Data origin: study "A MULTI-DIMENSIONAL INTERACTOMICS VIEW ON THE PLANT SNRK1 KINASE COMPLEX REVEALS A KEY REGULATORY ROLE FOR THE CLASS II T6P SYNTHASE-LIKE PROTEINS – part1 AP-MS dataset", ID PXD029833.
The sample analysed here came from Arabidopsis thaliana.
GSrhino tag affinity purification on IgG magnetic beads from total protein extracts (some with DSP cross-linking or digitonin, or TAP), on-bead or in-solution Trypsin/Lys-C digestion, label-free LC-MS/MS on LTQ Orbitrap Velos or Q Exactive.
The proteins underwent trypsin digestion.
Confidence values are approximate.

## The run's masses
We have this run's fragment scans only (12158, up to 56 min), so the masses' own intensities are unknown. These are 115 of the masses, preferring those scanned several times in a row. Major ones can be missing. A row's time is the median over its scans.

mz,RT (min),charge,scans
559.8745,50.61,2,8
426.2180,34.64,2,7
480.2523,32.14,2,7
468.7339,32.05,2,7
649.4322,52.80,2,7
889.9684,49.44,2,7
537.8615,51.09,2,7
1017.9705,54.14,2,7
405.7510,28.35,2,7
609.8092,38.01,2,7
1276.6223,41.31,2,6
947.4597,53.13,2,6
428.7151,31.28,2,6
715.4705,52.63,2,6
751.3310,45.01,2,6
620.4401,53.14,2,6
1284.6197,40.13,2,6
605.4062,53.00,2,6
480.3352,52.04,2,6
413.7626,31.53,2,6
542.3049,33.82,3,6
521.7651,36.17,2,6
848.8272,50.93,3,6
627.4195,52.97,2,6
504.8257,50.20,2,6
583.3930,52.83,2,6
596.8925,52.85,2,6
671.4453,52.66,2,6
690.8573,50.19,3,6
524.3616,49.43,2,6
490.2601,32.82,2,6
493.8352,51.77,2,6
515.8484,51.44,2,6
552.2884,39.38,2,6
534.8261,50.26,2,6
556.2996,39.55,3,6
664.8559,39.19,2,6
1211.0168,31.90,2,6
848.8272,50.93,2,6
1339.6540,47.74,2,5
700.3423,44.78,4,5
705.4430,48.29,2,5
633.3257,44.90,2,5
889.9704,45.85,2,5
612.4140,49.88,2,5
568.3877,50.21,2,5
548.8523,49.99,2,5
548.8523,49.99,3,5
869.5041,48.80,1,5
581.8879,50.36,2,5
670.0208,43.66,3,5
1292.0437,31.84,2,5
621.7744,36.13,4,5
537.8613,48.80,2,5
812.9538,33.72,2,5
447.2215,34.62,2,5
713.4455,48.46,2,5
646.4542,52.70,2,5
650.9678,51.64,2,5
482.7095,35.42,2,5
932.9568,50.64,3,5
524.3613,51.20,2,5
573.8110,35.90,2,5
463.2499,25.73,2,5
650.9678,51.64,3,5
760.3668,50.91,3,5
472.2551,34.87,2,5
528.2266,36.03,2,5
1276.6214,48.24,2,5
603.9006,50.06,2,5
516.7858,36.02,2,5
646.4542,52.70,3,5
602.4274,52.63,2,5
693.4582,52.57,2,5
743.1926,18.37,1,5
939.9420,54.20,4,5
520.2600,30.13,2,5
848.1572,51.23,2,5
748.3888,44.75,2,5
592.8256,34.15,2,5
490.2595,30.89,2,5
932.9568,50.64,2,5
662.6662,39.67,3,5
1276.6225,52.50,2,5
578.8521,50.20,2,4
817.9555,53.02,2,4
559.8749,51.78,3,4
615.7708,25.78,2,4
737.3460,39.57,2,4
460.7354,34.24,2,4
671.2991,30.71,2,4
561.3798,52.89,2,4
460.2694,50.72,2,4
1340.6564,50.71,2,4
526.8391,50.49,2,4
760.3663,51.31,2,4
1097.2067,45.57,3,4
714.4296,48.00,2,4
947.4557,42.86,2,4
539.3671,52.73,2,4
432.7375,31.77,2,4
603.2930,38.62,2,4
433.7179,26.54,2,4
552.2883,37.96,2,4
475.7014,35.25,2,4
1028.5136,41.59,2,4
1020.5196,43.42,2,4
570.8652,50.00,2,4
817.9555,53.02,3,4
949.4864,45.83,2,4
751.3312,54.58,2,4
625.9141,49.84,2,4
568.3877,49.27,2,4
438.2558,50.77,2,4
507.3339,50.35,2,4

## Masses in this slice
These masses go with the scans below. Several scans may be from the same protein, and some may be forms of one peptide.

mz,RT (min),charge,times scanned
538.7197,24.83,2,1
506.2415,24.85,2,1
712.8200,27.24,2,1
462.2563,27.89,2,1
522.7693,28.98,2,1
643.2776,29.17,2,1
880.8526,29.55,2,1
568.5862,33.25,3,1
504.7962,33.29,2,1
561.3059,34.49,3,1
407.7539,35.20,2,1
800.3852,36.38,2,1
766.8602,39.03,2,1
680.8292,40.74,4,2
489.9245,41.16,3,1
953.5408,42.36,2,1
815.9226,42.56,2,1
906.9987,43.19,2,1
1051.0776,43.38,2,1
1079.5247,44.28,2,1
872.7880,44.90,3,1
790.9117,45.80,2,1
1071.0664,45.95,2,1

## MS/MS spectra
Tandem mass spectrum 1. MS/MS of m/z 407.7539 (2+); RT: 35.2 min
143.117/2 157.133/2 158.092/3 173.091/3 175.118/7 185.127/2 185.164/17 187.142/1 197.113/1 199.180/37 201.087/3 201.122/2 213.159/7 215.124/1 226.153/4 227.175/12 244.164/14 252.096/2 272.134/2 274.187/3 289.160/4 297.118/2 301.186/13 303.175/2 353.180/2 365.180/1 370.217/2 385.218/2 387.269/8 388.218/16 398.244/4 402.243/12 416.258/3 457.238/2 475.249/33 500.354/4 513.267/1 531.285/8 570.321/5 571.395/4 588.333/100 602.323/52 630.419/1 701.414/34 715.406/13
Peak annotations: 244.16 = y2 +PK; 301.19 = y3 +G; 388.22 = y4 +S; 475.25 = y5 +S; 588.33 = y6 +I; 701.41 = y7 +L; 227.18 = b2 +LL; 226.15 = y2-H2O; 457.24 = y5-H2O; 570.32 = y6-H2O; 199.18 = a2; 201.12 = IS internal
Best hit: LLISSGPK, 99%

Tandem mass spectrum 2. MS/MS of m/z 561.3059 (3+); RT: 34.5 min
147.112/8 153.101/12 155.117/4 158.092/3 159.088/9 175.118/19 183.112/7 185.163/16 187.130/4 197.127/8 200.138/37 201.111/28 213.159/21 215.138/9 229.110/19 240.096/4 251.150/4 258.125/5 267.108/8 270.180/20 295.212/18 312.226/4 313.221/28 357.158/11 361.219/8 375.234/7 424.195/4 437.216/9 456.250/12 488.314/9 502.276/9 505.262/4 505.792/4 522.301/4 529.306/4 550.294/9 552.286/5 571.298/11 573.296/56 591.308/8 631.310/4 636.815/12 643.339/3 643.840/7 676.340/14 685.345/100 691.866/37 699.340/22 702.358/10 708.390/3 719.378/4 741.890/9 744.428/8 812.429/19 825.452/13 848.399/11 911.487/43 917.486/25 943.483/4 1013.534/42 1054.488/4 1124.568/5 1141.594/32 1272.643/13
Peak annotations: 175.12 = y1 +R; 375.23 = y3 +TV; 488.31 = y4 +L; 825.45 = y7 +EHA; 1013.53 = y9 +TS; 1141.59 = y10 +Q; 571.30 = y10(2+); 1272.64 = y11 +M; 636.82 = y11(2+); 685.35 = y12(2+) +P; 741.89 = y13(2+) +I; 200.14 = b2 +AK; 313.22 = b3 +I; 158.09 = y1-NH3; 1124.57 = y10-NH3; 676.34 = y12-H2O(2+); 183.11 = b2-NH3; 295.21 = b3-H2O; 197.13 = b4-NH3(2+); 215.14 = LT internal; 267.11 = EH internal; 357.16 = PMQ internal
Best hit: AKIPMQTSEHALTVR, 99%

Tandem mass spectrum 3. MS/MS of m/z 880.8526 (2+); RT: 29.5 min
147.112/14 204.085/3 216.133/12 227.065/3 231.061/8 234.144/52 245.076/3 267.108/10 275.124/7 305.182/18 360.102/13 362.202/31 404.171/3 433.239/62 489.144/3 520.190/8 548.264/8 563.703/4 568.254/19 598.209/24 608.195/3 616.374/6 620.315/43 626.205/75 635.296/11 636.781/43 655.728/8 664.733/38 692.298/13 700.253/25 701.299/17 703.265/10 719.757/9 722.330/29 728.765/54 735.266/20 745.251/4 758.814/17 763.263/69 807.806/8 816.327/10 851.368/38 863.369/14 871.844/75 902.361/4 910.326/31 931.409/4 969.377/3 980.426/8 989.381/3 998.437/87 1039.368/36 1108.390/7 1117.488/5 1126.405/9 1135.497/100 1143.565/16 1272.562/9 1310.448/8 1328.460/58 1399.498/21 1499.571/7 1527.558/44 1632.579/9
Peak annotations: 147.11 = y1 +K; 234.14 = y2 +S; 305.18 = y3 +A; 362.20 = y4 +G; 433.24 = y5 +A; 548.26 = y6 +D; 635.30 = y7 +S; 722.33 = y8 +S; 851.37 = y9 +E; 998.44 = y10 +F; 1135.50 = y11 +H; 568.25 = y11(2+); 1272.56 = y12 +H; 636.78 = y12(2+); 701.30 = y13(2+) +E; 758.81 = y14(2+) +D; 816.33 = y15(2+) +D; 245.08 = b2 +(+42.01)-SD; 360.10 = b3 +D; 489.14 = b4 +E; 626.21 = b5 +H; 763.26 = b6 +H; 910.33 = b7 +F; 1039.37 = b8 +E; 520.19 = b8(2+); 1126.41 = b9 +S; 563.70 = b9(2+); 1328.46 = b11 +SD; 664.73 = b11(2+); 1399.50 = b12 +A; 700.25 = b12(2+); 728.77 = b13(2+) +G; 1527.56 = b14 +A; 807.81 = b15(2+) +S; 216.13 = y2-H2O; 980.43 = y10-H2O; 1117.49 = y11-H2O; 692.30 = y13-H2O(2+); 227.07 = b2-H2O; 608.20 = b5-H2O; 745.25 = b6-H2O; 1108.39 = b9-H2O; 598.21 = b10-H2O(2+); 1310.45 = b11-H2O; 655.73 = b11-H2O(2+); 719.76 = b13-H2O(2+); 735.27 = a6; 871.84 = p-H2O(2+); 231.06 = DD internal; 267.11 = EH internal; 275.12 = HH internal
Best hit: (+42.01)-SDDEHHFESSDAGASK, 99%

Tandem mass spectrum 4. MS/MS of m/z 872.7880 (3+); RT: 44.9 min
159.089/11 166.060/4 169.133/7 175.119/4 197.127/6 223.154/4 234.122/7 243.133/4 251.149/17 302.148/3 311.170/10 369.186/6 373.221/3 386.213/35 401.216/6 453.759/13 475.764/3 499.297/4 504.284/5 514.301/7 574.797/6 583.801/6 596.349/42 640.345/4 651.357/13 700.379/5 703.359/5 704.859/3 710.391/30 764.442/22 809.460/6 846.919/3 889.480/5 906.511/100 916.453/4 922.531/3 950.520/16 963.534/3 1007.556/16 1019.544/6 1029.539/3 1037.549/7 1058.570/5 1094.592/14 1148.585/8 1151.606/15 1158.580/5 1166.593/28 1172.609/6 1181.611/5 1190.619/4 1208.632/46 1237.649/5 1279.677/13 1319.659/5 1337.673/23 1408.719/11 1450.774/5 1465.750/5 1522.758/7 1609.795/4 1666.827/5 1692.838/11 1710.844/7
Peak annotations: 175.12 = y1 +R; 386.21 = y3 +PN; 499.30 = y4 +L; 596.35 = y5 +P; 710.39 = y6 +N; 809.46 = y7 +V; 906.51 = y8 +P; 453.76 = y8(2+); 1007.56 = y9 +T; 504.28 = y9(2+); 1094.59 = y10 +S; 1151.61 = y11 +G; 1208.63 = y12 +G; 1337.67 = y13 +E; 1666.83 = y16 +SEL; 251.15 = b2 +LH; 651.36 = b6; 764.44 = b7 +L; 950.52 = b8 +W; 475.76 = b8(2+); 1037.55 = b9 +S; 1166.59 = b10 +E; 583.80 = b10(2+); 1279.68 = b11 +L; 640.35 = b11(2+); 1408.72 = b12 +E; 704.86 = b12(2+); 1465.75 = b13 +G; 1522.76 = b14 +G; 1609.80 = b15 +S; 1710.84 = b16 +T; 369.19 = y3-NH3; 889.48 = y8-NH3; 1190.62 = y12-H2O; 1319.66 = y13-H2O; 1019.54 = b9-H2O; 1148.59 = b10-H2O; 574.80 = b10-H2O(2+); 1692.84 = b16-H2O; 846.92 = b16-H2O(2+); 223.15 = a2; 922.53 = a8; 169.13 = PV-CO internal; 197.13 = PV internal; 243.13 = EL internal; 302.15 = PFG internal; 311.17 = PVN internal; 401.22 = PFGV internal; 514.30 = PFGVL internal; 700.38 = PFGVLW internal; 159.09 = Imm-W
Best hit: LHPFGVLWSELEGGSTPVNPLPNR, 99%

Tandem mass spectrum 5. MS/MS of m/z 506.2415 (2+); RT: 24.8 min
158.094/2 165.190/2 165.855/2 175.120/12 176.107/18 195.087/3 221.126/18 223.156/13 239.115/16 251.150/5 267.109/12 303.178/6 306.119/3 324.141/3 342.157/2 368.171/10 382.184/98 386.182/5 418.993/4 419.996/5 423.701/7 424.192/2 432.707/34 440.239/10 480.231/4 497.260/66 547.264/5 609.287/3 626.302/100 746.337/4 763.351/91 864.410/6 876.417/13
Peak annotations: 175.12 = y1 +R; 303.18 = y2 +Q; 440.24 = y3 +H; 497.26 = y4 +G; 626.30 = y5 +E; 382.18 = y6(2+) +H; 864.41 = y7 +T; 432.71 = y7(2+); 386.18 = b3 +FTH; 158.09 = y1-NH3; 480.23 = y4-NH3; 746.34 = y6-NH3; 423.70 = y7-H2O(2+); 424.19 = y7-NH3(2+); 368.17 = b3-H2O; 221.13 = a2; 195.09 = GH internal; 239.12 = TH internal; 267.11 = HE internal
Best hit: FTHEGHQR, 99%

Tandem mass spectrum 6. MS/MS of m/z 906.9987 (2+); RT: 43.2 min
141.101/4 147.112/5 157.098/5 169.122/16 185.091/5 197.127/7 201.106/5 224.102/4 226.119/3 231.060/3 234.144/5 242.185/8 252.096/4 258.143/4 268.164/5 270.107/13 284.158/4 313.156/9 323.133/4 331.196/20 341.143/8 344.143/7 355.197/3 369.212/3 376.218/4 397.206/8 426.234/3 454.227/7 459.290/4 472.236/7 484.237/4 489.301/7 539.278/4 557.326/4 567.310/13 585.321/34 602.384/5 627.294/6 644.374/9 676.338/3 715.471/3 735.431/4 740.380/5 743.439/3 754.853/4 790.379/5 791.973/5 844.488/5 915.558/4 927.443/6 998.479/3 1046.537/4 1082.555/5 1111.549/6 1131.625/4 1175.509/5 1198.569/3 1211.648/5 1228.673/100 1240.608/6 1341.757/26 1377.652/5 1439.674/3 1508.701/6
Peak annotations: 147.11 = y1 +K; 489.30 = y4 +TQL; 602.38 = y5 +L; 715.47 = y6 +L; 1131.63 = y10; 1228.67 = y11 +P; 1341.76 = y12 +L; 735.43 = y13(2+) +K; 791.97 = y14(2+) +L; 231.06 = b2 +DD; 344.14 = b3 +L; 472.24 = b4 +K; 585.32 = b5 +L; 242.19 = y2-H2O; 1211.65 = y11-NH3; 454.23 = b4-H2O; 567.31 = b5-H2O; 557.33 = a5; 627.29 = PTDEAL internal
Best hit: DDLKLPTDEALLTQLK, 99%

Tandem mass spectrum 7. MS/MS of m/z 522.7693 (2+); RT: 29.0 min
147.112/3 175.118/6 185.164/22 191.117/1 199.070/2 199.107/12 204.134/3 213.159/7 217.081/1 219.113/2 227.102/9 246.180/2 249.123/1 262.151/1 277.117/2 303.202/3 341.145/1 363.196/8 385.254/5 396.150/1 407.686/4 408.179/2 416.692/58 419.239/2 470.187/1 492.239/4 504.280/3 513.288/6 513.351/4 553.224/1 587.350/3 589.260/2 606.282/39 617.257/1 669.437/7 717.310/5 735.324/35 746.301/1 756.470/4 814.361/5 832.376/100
Peak annotations: 175.12 = y1 +R; 262.15 = y2 +S; 363.20 = y3 +T; 492.24 = y4 +E; 606.28 = y5 +N; 735.32 = y6 +E; 832.38 = y7 +P; 416.69 = y7(2+); 213.16 = b2 +IV; 589.26 = y5-NH3; 717.31 = y6-H2O; 814.36 = y7-H2O; 407.69 = y7-H2O(2+); 408.18 = y7-NH3(2+); 185.16 = a2; 199.11 = PE-CO internal; 227.10 = PE internal; 341.15 = PEN internal; 470.19 = PENE internal
Best hit: IVPENETSR, 99%

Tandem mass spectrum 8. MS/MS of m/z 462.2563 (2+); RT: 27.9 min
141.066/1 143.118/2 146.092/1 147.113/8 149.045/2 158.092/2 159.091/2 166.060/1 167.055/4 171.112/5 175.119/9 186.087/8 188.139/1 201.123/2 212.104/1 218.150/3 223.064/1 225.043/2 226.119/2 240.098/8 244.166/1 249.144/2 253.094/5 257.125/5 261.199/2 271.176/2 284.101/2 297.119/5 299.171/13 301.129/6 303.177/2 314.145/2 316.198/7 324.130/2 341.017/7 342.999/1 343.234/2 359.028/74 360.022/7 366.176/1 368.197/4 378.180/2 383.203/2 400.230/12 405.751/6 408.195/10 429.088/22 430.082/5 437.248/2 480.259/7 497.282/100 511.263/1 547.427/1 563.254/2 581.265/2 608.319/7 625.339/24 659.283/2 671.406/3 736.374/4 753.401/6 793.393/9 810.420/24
Peak annotations: 175.12 = y1 +R; 303.18 = y2 +Q; 400.23 = y3 +P; 497.28 = y4 +P; 249.14 = y4(2+); 625.34 = y5 +Q; 753.40 = y6 +Q; 810.42 = y7 +G; 171.11 = b2 +LG; 299.17 = b3 +Q; 158.09 = y1-NH3; 383.20 = y3-NH3; 480.26 = y4-NH3; 608.32 = y5-NH3; 736.37 = y6-NH3; 793.39 = y7-NH3; 143.12 = a2; 271.18 = a3; 186.09 = GQ internal; 226.12 = QP internal; 257.13 = QQ internal; 314.15 = GQQ internal
Best hit: LGQQPPQR, 99%

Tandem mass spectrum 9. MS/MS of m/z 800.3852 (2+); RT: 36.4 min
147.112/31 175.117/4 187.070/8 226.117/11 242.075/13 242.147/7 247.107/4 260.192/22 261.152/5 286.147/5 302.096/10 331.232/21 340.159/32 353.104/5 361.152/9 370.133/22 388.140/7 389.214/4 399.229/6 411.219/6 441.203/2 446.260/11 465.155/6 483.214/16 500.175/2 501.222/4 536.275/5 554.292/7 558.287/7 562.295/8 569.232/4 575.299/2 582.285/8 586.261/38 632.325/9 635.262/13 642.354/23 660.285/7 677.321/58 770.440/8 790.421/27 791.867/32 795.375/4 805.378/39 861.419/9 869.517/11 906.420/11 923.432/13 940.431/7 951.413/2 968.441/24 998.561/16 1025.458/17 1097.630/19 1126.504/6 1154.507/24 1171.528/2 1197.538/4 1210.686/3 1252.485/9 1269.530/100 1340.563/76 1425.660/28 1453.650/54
Peak annotations: 147.11 = y1 +K; 260.19 = y2 +L; 331.23 = y3 +A; 446.26 = y4 +D; 575.30 = y5 +E; 632.33 = y6 +G; 795.38 = y7 +Y; 923.43 = y8 +Q; 286.15 = b2 +RE; 399.23 = b3 +I; 562.30 = b4 +Y; 677.32 = b5 +D; 805.38 = b6 +Q; 968.44 = b7 +Y; 1025.46 = b8 +G; 1154.51 = b9 +E; 1269.53 = b10 +D; 635.26 = b10(2+); 1340.56 = b11 +A; 1453.65 = b12 +L; 906.42 = y8-NH3; 1425.66 = y12-H2O; 660.29 = b5-NH3; 951.41 = b7-NH3; 1252.49 = b10-NH3; 1126.50 = a9; 791.87 = p-NH3(2+); 187.07 = GE internal; 302.10 = GED internal; 465.16 = YGED internal
Best hit: REIYDQYGEDALK, 99%

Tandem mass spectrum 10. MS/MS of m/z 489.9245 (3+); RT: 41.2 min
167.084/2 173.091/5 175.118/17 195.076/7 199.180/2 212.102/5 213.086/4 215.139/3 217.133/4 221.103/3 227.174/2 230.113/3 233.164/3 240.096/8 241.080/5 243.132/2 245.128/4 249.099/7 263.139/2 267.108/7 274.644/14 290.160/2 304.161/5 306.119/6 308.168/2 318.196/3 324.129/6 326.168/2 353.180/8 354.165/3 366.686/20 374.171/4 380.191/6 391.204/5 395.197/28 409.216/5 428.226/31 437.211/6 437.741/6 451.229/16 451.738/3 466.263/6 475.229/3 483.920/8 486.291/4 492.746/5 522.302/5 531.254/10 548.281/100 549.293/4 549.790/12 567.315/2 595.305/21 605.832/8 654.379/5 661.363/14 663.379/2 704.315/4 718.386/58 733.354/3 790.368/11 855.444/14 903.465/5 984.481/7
Peak annotations: 175.12 = y1 +R; 304.16 = y2 +E; 451.23 = y3 +F; 548.28 = y4 +P; 274.64 = y4(2+); 661.36 = y5 +L; 718.39 = y6 +G; 855.44 = y7 +H; 428.23 = y7(2+); 984.48 = y8 +E; 492.75 = y8(2+); 549.29 = y9(2+) +L; 605.83 = y10(2+) +L; 531.25 = y4-NH3; 240.10 = b2-H2O; 241.08 = b2-NH3; 353.18 = b3-H2O; 354.17 = b3-NH3; 466.26 = b4-H2O; 595.31 = b5-H2O; 733.35 = b6-NH3; 366.69 = b6-H2O(2+); 790.37 = b7-NH3; 395.20 = b7-H2O(2+); 903.47 = b8-NH3; 451.74 = b8-H2O(2+); 230.11 = a2; 483.92 = p-H2O(3+); 199.18 = LL-CO internal; 215.14 = EL-CO internal; 217.13 = PF-CO internal; 227.17 = LL internal; 243.13 = EL internal; 245.13 = PF internal; 249.10 = EH-H2O internal; 267.11 = EH internal; 306.12 = EHG-H2O internal; 308.17 = HGL internal; 324.13 = EHG internal; 374.17 = PFE internal; 380.19 = LEH internal; 437.21 = LEHG internal
Best hit: QELLEHGLPFER, 99%

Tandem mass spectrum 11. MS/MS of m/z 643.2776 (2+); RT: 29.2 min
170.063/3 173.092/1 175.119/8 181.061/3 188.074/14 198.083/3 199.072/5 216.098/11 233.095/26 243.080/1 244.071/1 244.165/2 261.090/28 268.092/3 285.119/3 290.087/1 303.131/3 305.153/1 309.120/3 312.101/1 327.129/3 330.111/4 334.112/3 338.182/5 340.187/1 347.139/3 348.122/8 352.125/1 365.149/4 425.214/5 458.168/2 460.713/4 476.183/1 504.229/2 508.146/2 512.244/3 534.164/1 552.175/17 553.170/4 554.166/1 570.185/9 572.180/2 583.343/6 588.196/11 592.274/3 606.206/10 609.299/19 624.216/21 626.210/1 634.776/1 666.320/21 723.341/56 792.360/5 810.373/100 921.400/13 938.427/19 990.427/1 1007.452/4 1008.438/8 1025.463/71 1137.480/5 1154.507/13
Peak annotations: 175.12 = y1 +R; 338.18 = y2 +Y; 425.21 = y3 +S; 512.24 = y4 +S; 609.30 = y5 +P; 666.32 = y6 +G; 723.34 = y7 +G; 810.37 = y8 +S; 938.43 = y9 +Q; 1025.46 = y10 +S; 1154.51 = y11 +E; 261.09 = b2 +ME; 348.12 = b3 +S; 476.18 = b4 +Q; 592.27 = y5-NH3; 792.36 = y8-H2O; 921.40 = y9-NH3; 460.71 = y9-H2O(2+); 1007.45 = y10-H2O; 1008.44 = y10-NH3; 504.23 = y10-H2O(2+); 1137.48 = y11-NH3; 243.08 = b2-H2O; 330.11 = b3-H2O; 458.17 = b4-H2O; 233.10 = a2; 216.10 = SQ internal; 285.12 = SQS-H2O internal; 303.13 = SQS internal
Best hit: MESQSGGPSSYR, 99%

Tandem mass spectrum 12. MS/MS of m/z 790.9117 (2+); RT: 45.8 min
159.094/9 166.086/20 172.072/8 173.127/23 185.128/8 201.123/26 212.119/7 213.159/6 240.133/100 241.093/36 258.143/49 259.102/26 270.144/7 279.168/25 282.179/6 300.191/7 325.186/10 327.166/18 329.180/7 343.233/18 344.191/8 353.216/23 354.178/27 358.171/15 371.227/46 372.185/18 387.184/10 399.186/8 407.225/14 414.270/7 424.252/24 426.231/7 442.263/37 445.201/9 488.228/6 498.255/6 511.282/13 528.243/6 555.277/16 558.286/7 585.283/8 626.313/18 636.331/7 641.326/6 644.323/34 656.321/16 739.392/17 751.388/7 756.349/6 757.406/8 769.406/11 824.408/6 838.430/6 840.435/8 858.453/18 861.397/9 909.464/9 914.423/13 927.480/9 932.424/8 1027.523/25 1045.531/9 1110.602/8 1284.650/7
Peak annotations: 166.09 = y1 +F; 279.17 = y2 +L; 636.33 = y6; 824.41 = y8 +TS; 258.14 = b3 +ASV; 371.23 = b4 +L; 442.26 = b5 +A; 644.32 = b7 +SD; 757.41 = b8 +I; 858.45 = b9 +T; 240.13 = b3-H2O; 353.22 = b4-H2O; 424.25 = b5-H2O; 511.28 = b6-H2O; 626.31 = b7-H2O; 739.39 = b8-H2O; 840.44 = b9-H2O; 927.48 = b10-H2O; 1284.65 = b14-H2O; 343.23 = a4; 414.27 = a5; 172.07 = GN internal; 173.13 = SL-CO internal; 185.13 = LA internal; 201.12 = SL internal; 213.16 = VL internal; 241.09 = GNS-H2O internal; 259.10 = GNS internal; 282.18 = SVL-H2O internal; 300.19 = SVL internal; 358.17 = SVGN internal; 372.19 = GNSL internal; 387.18 = LASD internal
Best hit: ASVLASDITSVGNSLF, 99%

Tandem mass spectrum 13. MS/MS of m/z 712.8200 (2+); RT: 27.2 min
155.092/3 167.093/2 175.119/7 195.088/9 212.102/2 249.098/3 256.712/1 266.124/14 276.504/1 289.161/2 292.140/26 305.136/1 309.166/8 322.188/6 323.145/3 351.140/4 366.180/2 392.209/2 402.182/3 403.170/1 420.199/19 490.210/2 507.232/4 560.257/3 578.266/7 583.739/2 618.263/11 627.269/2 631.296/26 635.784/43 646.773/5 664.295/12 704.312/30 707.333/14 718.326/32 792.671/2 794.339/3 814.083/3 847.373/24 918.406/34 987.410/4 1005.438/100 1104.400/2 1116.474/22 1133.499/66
Peak annotations: 175.12 = y1 +R; 289.16 = y2 +N; 631.30 = y5 +PNM; 718.33 = y6 +S; 847.37 = y7 +E; 918.41 = y8 +A; 1133.50 = y10 +QS; 635.78 = y11(2+) +H; 664.30 = y12(2+) +G; 292.14 = b3 +PGH; 420.20 = b4 +Q; 507.23 = b5 +S; 578.27 = b6 +A; 794.34 = b8 +ES; 1005.44 = b10 +PN; 1116.47 = y10-NH3; 627.27 = y11-NH3(2+); 402.18 = b4-H2O; 403.17 = b4-NH3; 490.21 = b5-NH3; 560.26 = b6-H2O; 704.31 = p-NH3(2+); 167.09 = GH-CO internal; 195.09 = GH internal; 212.10 = PN internal; 266.12 = HQ internal; 323.15 = GHQ internal
Best hit: PGHQSAESPNMNR, 99%

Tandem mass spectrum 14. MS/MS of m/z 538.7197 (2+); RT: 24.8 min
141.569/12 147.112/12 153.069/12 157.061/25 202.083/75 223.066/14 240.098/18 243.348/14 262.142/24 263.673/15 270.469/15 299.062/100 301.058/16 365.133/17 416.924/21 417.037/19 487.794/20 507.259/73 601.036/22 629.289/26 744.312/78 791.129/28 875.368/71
Peak annotations: 147.11 = y1 +K; 262.14 = y2 +D; 629.29 = y5 +TEH; 744.31 = y6 +D; 875.37 = y7 +M; 202.08 = b2 +SN
Best hit: SNMDTEHDK, 99%

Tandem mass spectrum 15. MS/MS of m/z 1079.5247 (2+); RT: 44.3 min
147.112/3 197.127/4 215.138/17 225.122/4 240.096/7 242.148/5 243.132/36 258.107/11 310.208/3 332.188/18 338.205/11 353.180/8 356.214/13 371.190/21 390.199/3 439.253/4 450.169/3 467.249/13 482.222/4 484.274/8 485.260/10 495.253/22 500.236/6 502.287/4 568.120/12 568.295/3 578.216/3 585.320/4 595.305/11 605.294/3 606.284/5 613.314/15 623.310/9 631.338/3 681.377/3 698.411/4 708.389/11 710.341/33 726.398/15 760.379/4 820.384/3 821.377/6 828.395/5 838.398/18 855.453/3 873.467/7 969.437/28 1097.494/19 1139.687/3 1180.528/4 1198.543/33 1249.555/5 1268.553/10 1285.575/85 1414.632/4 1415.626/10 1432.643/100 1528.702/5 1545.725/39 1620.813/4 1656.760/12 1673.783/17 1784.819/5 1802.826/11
Peak annotations: 147.11 = y1 +K; 332.19 = y3 +GQ; 495.25 = y4 +Y; 623.31 = y5 +Q; 710.34 = y6 +S; 838.40 = y7 +Q; 969.44 = y8 +M; 1097.49 = y9 +Q; 1198.54 = y10 +T; 1285.58 = y11 +S; 1432.64 = y12 +F; 1545.73 = y13 +L; 1673.78 = y14 +Q; 1802.83 = y15 +E; 243.13 = b2 +EL; 356.21 = b3 +L; 485.26 = b4 +E; 613.31 = b5 +Q; 726.40 = b6 +L; 873.47 = b7 +F; 606.28 = y5-NH3; 820.38 = y7-H2O; 821.38 = y7-NH3; 1180.53 = y10-H2O; 1268.55 = y11-NH3; 1414.63 = y12-H2O; 1415.63 = y12-NH3; 1528.70 = y13-NH3; 1656.76 = y14-NH3; 828.40 = y14-H2O(2+); 1784.82 = y15-H2O; 225.12 = b2-H2O; 338.21 = b3-H2O; 467.25 = b4-H2O; 595.31 = b5-H2O; 708.39 = b6-H2O; 855.45 = b7-H2O; 215.14 = a2; 585.32 = a5; 240.10 = EQ-H2O internal; 242.15 = QL internal; 258.11 = EQ internal; 353.18 = LEQ-H2O internal; 371.19 = LEQ internal; 484.27 = LLEQ internal
Best hit: ELLEQLFSTQMQSQYGQK, 99%

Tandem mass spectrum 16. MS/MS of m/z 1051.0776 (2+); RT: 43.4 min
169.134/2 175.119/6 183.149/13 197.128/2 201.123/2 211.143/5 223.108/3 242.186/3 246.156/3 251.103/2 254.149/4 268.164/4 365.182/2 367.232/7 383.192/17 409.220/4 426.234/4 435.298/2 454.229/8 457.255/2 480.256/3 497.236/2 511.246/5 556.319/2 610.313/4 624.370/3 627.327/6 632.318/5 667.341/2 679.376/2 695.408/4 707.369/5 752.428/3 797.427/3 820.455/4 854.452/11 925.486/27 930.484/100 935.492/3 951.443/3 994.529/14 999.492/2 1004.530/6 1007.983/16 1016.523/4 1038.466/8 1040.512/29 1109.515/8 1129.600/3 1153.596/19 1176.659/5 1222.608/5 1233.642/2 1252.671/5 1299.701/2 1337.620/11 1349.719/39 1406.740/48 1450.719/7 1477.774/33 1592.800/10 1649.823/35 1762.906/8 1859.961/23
Peak annotations: 175.12 = y1 +R; 246.16 = y2 +A; 409.22 = y3 +Y; 480.26 = y4 +A; 627.33 = y5 +F; 797.43 = y7 +GI; 854.45 = y8 +G; 925.49 = y9 +A; 1040.51 = y10 +D; 1153.60 = y11 +I; 1252.67 = y12 +V; 1349.72 = y13 +P; 1406.74 = y14 +G; 1477.77 = y15 +A; 1592.80 = y16 +D; 1649.82 = y17 +G; 1762.91 = y18 +I; 1859.96 = y19 +P; 930.48 = y19(2+); 994.53 = y20(2+) +K; 242.19 = b2 +LK; 624.37 = b6; 695.41 = b7 +A; 752.43 = b8 +G; 1176.66 = b12; 435.30 = b4-NH3; 169.13 = PV-CO internal; 183.15 = PI-CO internal; 197.13 = PV internal; 211.14 = PI internal; 254.15 = GPV internal; 268.16 = PIG internal; 367.23 = GPVI internal; 383.19 = PIGD internal; 454.23 = PIGDA internal
Best hit: LKPIGDAGPVIDAGGIFAYAR, 98%

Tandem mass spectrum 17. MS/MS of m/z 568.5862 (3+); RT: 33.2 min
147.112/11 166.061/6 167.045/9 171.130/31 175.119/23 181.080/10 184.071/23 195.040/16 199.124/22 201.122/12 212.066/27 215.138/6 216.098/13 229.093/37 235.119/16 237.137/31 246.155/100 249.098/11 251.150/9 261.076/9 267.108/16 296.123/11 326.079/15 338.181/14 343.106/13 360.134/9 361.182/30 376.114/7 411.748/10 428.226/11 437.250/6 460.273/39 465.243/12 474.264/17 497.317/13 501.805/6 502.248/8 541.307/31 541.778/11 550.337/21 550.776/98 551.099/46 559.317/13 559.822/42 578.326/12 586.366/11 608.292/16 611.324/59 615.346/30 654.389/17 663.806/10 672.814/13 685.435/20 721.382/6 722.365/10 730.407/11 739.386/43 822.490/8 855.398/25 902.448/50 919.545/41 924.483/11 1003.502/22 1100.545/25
Peak annotations: 175.12 = y1 +R; 246.16 = y2 +A; 361.18 = y3 +D; 474.26 = y4 +I; 611.32 = y5 +H; 739.39 = y6 +Q; 902.45 = y7 +Y; 1003.50 = y8 +T; 502.25 = y8(2+); 1100.55 = y9 +P; 550.78 = y9(2+); 608.29 = y10(2+) +D; 672.81 = y11(2+) +E; 229.09 = b2 +NN; 360.13 = b3 +M; 721.38 = y6-H2O; 722.37 = y6-NH3; 541.78 = y9-H2O(2+); 663.81 = y11-H2O(2+); 212.07 = b2-NH3; 343.11 = b3-NH3; 251.15 = HI internal; 376.11 = MED internal
Best hit: NNMEDPTYQHIDAR, 99%

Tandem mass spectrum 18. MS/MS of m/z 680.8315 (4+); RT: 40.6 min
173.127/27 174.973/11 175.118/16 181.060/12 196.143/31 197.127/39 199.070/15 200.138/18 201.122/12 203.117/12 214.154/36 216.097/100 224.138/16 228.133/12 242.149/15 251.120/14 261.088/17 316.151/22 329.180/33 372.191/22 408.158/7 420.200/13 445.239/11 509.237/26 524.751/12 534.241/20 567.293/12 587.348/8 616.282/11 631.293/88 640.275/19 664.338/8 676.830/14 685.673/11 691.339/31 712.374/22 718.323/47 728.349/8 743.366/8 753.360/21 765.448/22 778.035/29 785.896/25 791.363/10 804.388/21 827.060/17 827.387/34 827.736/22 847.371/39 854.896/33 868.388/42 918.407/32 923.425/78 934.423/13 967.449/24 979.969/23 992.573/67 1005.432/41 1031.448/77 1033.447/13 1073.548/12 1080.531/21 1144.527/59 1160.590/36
Compared with scan 13, this peptide measures about 1295.67 Da heavier. Shared peaks include scan 13's y1, y5, y6, y7 and y8.
Peak annotations: 175.12 = y1 +R; 420.20 = y3 +MN; 534.24 = y4 +N; 631.29 = y5 +P; 316.15 = y5(2+); 718.32 = y6 +S; 847.37 = y7 +E; 918.41 = y8 +A; 1005.43 = y9 +S; 854.90 = y15(2+); 923.43 = y16(2+) +H; 979.97 = y17(2+) +L; 691.34 = y18(3+) +L; 778.04 = y20(3+) +ME; 827.06 = y21(3+) +F; 242.15 = b2 +QL; 224.14 = b2-H2O; 372.19 = b3-NH3; 785.90 = b13-NH3(2+); 214.15 = a2; 408.16 = FME internal
Best hit: QLFMELLHQRPGHQSAESPNMNR, 99%

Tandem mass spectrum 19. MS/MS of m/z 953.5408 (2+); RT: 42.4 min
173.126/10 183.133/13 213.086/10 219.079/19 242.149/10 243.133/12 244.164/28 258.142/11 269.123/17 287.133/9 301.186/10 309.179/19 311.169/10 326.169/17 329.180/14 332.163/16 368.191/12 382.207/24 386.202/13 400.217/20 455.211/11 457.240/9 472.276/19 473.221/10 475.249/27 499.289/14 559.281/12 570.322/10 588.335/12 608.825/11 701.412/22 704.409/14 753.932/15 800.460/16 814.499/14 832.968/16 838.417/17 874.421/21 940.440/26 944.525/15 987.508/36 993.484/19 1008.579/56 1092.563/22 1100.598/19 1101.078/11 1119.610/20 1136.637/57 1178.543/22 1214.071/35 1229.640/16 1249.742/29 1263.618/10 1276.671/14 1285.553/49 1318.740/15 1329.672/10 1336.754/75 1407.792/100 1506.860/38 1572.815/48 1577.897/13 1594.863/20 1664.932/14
Relative to scan 1, this peptide measures about 1091.57 Da heavier. Recurring here: that scan's y2, y3, y5, y6 and y7. Shifted by that mass: scan 1's b2 to 1318.74 (b14 here).
Peak annotations: 244.16 = y2 +PK; 301.19 = y3 +G; 475.25 = y5 +SS; 588.34 = y6 +I; 701.41 = y7 +L; 814.50 = y8 +L; 1008.58 = y10 +GH; 1136.64 = y11 +Q; 1336.75 = y13 +SI; 1407.79 = y14 +A; 1506.86 = y15 +V; 753.93 = y15(2+); 1577.90 = y16 +A; 1664.93 = y17 +S; 832.97 = y17(2+); 242.15 = b3 +GAI; 329.18 = b4 +S; 400.22 = b5 +A; 499.29 = b6 +V; 570.32 = b7 +A; 1318.74 = b14; 457.24 = y5-H2O; 1119.61 = y11-NH3; 311.17 = b4-H2O; 382.21 = b5-H2O; 944.53 = p-H2O(2+); 258.14 = SAV internal; 386.20 = SIQG internal
Best hit: GAISAVASIQGHLLISSGPK, 99%

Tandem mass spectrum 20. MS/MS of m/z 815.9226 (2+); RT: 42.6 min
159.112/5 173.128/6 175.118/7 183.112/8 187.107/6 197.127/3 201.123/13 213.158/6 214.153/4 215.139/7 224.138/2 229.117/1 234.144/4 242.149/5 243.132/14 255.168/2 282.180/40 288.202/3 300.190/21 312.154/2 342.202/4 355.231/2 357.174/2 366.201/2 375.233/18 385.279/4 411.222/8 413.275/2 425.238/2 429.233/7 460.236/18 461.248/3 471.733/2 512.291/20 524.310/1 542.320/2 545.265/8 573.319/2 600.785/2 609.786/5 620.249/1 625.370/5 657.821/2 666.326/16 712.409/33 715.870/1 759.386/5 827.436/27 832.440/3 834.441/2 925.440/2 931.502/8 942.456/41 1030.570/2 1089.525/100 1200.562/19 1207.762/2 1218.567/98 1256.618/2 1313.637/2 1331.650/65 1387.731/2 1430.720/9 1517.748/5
Peak annotations: 175.12 = y1 +R; 288.20 = y2 +L; 375.23 = y3 +S; 512.29 = y4 +H; 625.37 = y5 +I; 712.41 = y6 +S; 827.44 = y7 +D; 942.46 = y8 +D; 471.73 = y8(2+); 1089.53 = y9 +F; 545.27 = y9(2+); 1218.57 = y10 +E; 609.79 = y10(2+); 1331.65 = y11 +L; 666.33 = y11(2+); 1430.72 = y12 +V; 715.87 = y12(2+); 1517.75 = y13 +S; 759.39 = y13(2+); 201.12 = b2 +IS; 300.19 = b3 +V; 413.28 = b4 +L; 542.32 = b5 +E; 1256.62 = b11; 925.44 = y8-NH3; 1200.56 = y10-H2O; 600.79 = y10-H2O(2+); 1313.64 = y11-H2O; 657.82 = y11-NH3(2+); 183.11 = b2-H2O; 282.18 = b3-H2O; 524.31 = b5-H2O; 173.13 = a2; 385.28 = a4; 159.11 = SV-CO internal; 187.11 = SV internal; 213.16 = VL internal; 215.14 = LE-CO internal; 243.13 = LE internal; 342.20 = VLE internal; 429.23 = SVLE internal
Best hit: ISVLEFDDSIHSLR, 99%

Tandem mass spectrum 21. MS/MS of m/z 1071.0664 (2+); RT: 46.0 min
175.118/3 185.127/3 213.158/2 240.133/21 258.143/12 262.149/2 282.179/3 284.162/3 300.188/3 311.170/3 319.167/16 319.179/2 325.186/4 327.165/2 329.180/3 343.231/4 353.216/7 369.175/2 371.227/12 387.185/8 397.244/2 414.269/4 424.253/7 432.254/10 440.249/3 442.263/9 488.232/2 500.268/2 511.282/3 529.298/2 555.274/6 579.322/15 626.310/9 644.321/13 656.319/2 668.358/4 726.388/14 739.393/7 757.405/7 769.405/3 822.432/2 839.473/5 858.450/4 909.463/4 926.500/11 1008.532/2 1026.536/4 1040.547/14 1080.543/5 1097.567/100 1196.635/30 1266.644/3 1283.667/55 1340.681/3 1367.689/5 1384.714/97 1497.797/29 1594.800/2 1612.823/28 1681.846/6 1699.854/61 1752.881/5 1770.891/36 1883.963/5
Relative to scan 12, the neutral mass is about 560.31 Da heavier. The peaks in common include that scan's b3, b4, b5, b7, b8 and b9. Shifted by that mass: that scan's y1 to 726.39 (y6 here), y2 to 839.47 (y7 here), y6 to 1196.64 (y11 here), y8 to 1384.71 (y13 here).
Peak annotations: 175.12 = y1 +R; 262.15 = y2 +S; 319.17 = y3 +G; 432.25 = y4 +L; 579.32 = y5 +F; 726.39 = y6 +F; 839.47 = y7 +L; 926.50 = y8 +S; 1040.55 = y9 +N; 1097.57 = y10 +G; 1196.64 = y11 +V; 1283.67 = y12 +S; 1384.71 = y13 +T; 1497.80 = y14 +I; 1612.82 = y15 +D; 1699.85 = y16 +S; 1770.89 = y17 +A; 1883.96 = y18 +L; 258.14 = b3 +ASV; 371.23 = b4 +L; 442.26 = b5 +A; 529.30 = b6 +S; 644.32 = b7 +D; 757.41 = b8 +I; 858.45 = b9 +T; 1080.54 = y10-NH3; 1266.64 = y12-NH3; 1367.69 = y13-NH3; 1594.80 = y15-H2O; 1681.85 = y16-H2O; 1752.88 = y17-H2O; 240.13 = b3-H2O; 353.22 = b4-H2O; 424.25 = b5-H2O; 511.28 = b6-H2O; 626.31 = b7-H2O; 739.39 = b8-H2O; 1026.54 = b11-H2O; 343.23 = a4; 414.27 = a5; 185.13 = LA internal; 213.16 = VL internal; 282.18 = SVL-H2O internal; 300.19 = SVL internal; 387.19 = LASD internal
Best hit: ASVLASDITSVGNSLFFLGSR, 99%

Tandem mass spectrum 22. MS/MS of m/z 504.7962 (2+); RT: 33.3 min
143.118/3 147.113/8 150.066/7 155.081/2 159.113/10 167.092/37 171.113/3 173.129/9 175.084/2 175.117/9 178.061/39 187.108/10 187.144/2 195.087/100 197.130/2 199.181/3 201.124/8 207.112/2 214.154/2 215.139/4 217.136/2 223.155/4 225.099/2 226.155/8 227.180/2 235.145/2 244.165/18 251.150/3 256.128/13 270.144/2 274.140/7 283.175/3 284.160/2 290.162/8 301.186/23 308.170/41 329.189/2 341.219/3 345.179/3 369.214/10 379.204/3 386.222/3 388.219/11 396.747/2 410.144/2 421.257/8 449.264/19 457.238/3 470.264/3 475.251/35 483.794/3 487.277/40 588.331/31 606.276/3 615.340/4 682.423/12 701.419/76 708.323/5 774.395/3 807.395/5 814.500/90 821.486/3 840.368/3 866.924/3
Against scan 1, this peptide measures about 194.08 Da heavier. Shared peaks include scan 1's y2, y3, y4, y5, y6 and y7. Moved by the same mass: scan 1's b2 to 421.26 (b4 here).
Peak annotations: 147.11 = y1 +K; 244.17 = y2 +P; 301.19 = y3 +G; 388.22 = y4 +S; 475.25 = y5 +S; 588.33 = y6 +I; 701.42 = y7 +L; 814.50 = y8 +L; 195.09 = b2 +GH; 308.17 = b3 +L; 421.26 = b4 +L; 226.16 = y2-H2O; 283.18 = y3-H2O; 284.16 = y3-NH3; 457.24 = y5-H2O; 290.16 = b3-H2O; 167.09 = a2; 155.08 = GP internal; 173.13 = IS-CO internal; 201.12 = IS internal; 223.16 = HL-CO internal; 251.15 = HL internal; 345.18 = ISSG internal
Best hit: GHLLISSGPK, 99%

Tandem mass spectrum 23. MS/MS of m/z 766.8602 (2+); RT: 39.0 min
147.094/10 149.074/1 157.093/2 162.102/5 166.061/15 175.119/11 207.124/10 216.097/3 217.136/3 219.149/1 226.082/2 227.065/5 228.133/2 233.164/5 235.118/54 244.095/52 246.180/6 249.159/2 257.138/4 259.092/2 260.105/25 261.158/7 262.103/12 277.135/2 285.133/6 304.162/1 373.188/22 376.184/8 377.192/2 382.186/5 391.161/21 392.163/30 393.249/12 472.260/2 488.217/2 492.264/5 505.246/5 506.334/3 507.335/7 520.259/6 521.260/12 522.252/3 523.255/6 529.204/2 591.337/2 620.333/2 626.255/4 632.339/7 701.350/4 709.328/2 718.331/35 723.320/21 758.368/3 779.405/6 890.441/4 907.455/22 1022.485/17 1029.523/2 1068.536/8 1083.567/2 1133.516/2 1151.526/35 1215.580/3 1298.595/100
Peak annotations: 175.12 = y1 +R; 304.16 = y2 +E; 632.34 = y5 +SQL; 779.41 = y6 +F; 907.46 = y7 +Q; 1022.49 = y8 +D; 1151.53 = y9 +E; 1298.60 = y10 +F; 718.33 = y11(2+) +H; 235.12 = b2 +PH; 382.19 = b3 +F; 626.26 = b5 +ED; 890.44 = y7-NH3; 1133.52 = y9-H2O; 709.33 = y11-H2O(2+); 207.12 = a2; 216.10 = SQ internal; 257.14 = HF-CO internal; 285.13 = HF internal; 391.16 = DQF internal; 529.20 = HFED internal
Best hit: PHFEDQFSQLER, 99%

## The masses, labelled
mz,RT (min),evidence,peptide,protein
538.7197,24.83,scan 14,SNMDTEHDK,GYF domain-containing protein (A0A5S9W2N9)
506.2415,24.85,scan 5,FTHEGHQR,GYF domain-containing protein (A0A5S9W2N9)
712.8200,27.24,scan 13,PGHQSAESPNMNR,GYF domain-containing protein (A0A5S9W2N9)
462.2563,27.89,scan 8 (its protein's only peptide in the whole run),LGQQPPQR,YAK1 (rests on one peptide)
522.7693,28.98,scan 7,IVPENETSR,GYF domain-containing protein (A0A5S9W2N9)
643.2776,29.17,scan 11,MESQSGGPSSYR,GYF domain-containing protein (A0A5S9W2N9)
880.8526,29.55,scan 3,(+42.01)-SDDEHHFESSDAGASK,ELF5A-3
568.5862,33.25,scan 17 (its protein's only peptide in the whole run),NNMEDPTYQHIDAR,STR1 (rests on one peptide)
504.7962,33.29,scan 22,GHLLISSGPK,CPSF160
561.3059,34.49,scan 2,AKIPMQTSEHALTVR,CPSF160
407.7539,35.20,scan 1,LLISSGPK,CPSF160
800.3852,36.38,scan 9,REIYDQYGEDALK,ATJ3 (or a close relative)
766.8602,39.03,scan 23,PHFEDQFSQLER,GYF domain-containing protein (A0A5S9W2N9)
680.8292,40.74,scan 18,QLFMELLHQRPGHQSAESPNMNR,GYF domain-containing protein (A0A5S9W2N9)
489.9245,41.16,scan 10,QELLEHGLPFER,GYF domain-containing protein (A0A5S9W2N9)
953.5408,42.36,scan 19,GAISAVASIQGHLLISSGPK,CPSF160
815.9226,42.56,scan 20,ISVLEFDDSIHSLR,CPSF160
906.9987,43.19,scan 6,DDLKLPTDEALLTQLK,ELF5A-3
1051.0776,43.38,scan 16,LKPIGDAGPVIDAGGIFAYAR,SSU1 (or a close relative)
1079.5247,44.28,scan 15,ELLEQLFSTQMQSQYGQK,GYF domain-containing protein (A0A5S9W2N9)
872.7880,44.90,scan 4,LHPFGVLWSELEGGSTPVNPLPNR,GYF domain-containing protein (A0A5S9W2N9)
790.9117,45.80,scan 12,ASVLASDITSVGNSLF,CPSF160
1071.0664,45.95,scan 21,ASVLASDITSVGNSLFFLGSR,CPSF160

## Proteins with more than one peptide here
- Scans 1, 2, 12, 19, 20, 21 and 22: 7 peptides of Cleavage and polyadenylation specificity factor subunit 1 (CPSF160, Q9FGR0). These scans cover residues 145-158, 411-431, 1101-1115 and 1175-1194 of its 1442 residues.
- Scans 3 and 6: 2 peptides of Eukaryotic translation initiation factor 5A-3 (ELF5A-3, Q9C505). These scans cover residues 2-17 and 112-127 of its 158 residues.
- Scans 4, 5, 7, 10, 11, 13, 14, 15, 18 and 23: 10 peptides of GYF domain-containing protein (C24_LOCUS2709, A0A5S9W2N9). These scans cover residues 82-90, 212-223, 676-699, 905-930, 1021-1032, 1042-1053, 1137-1145 and 1172-1194 of its 1492 residues.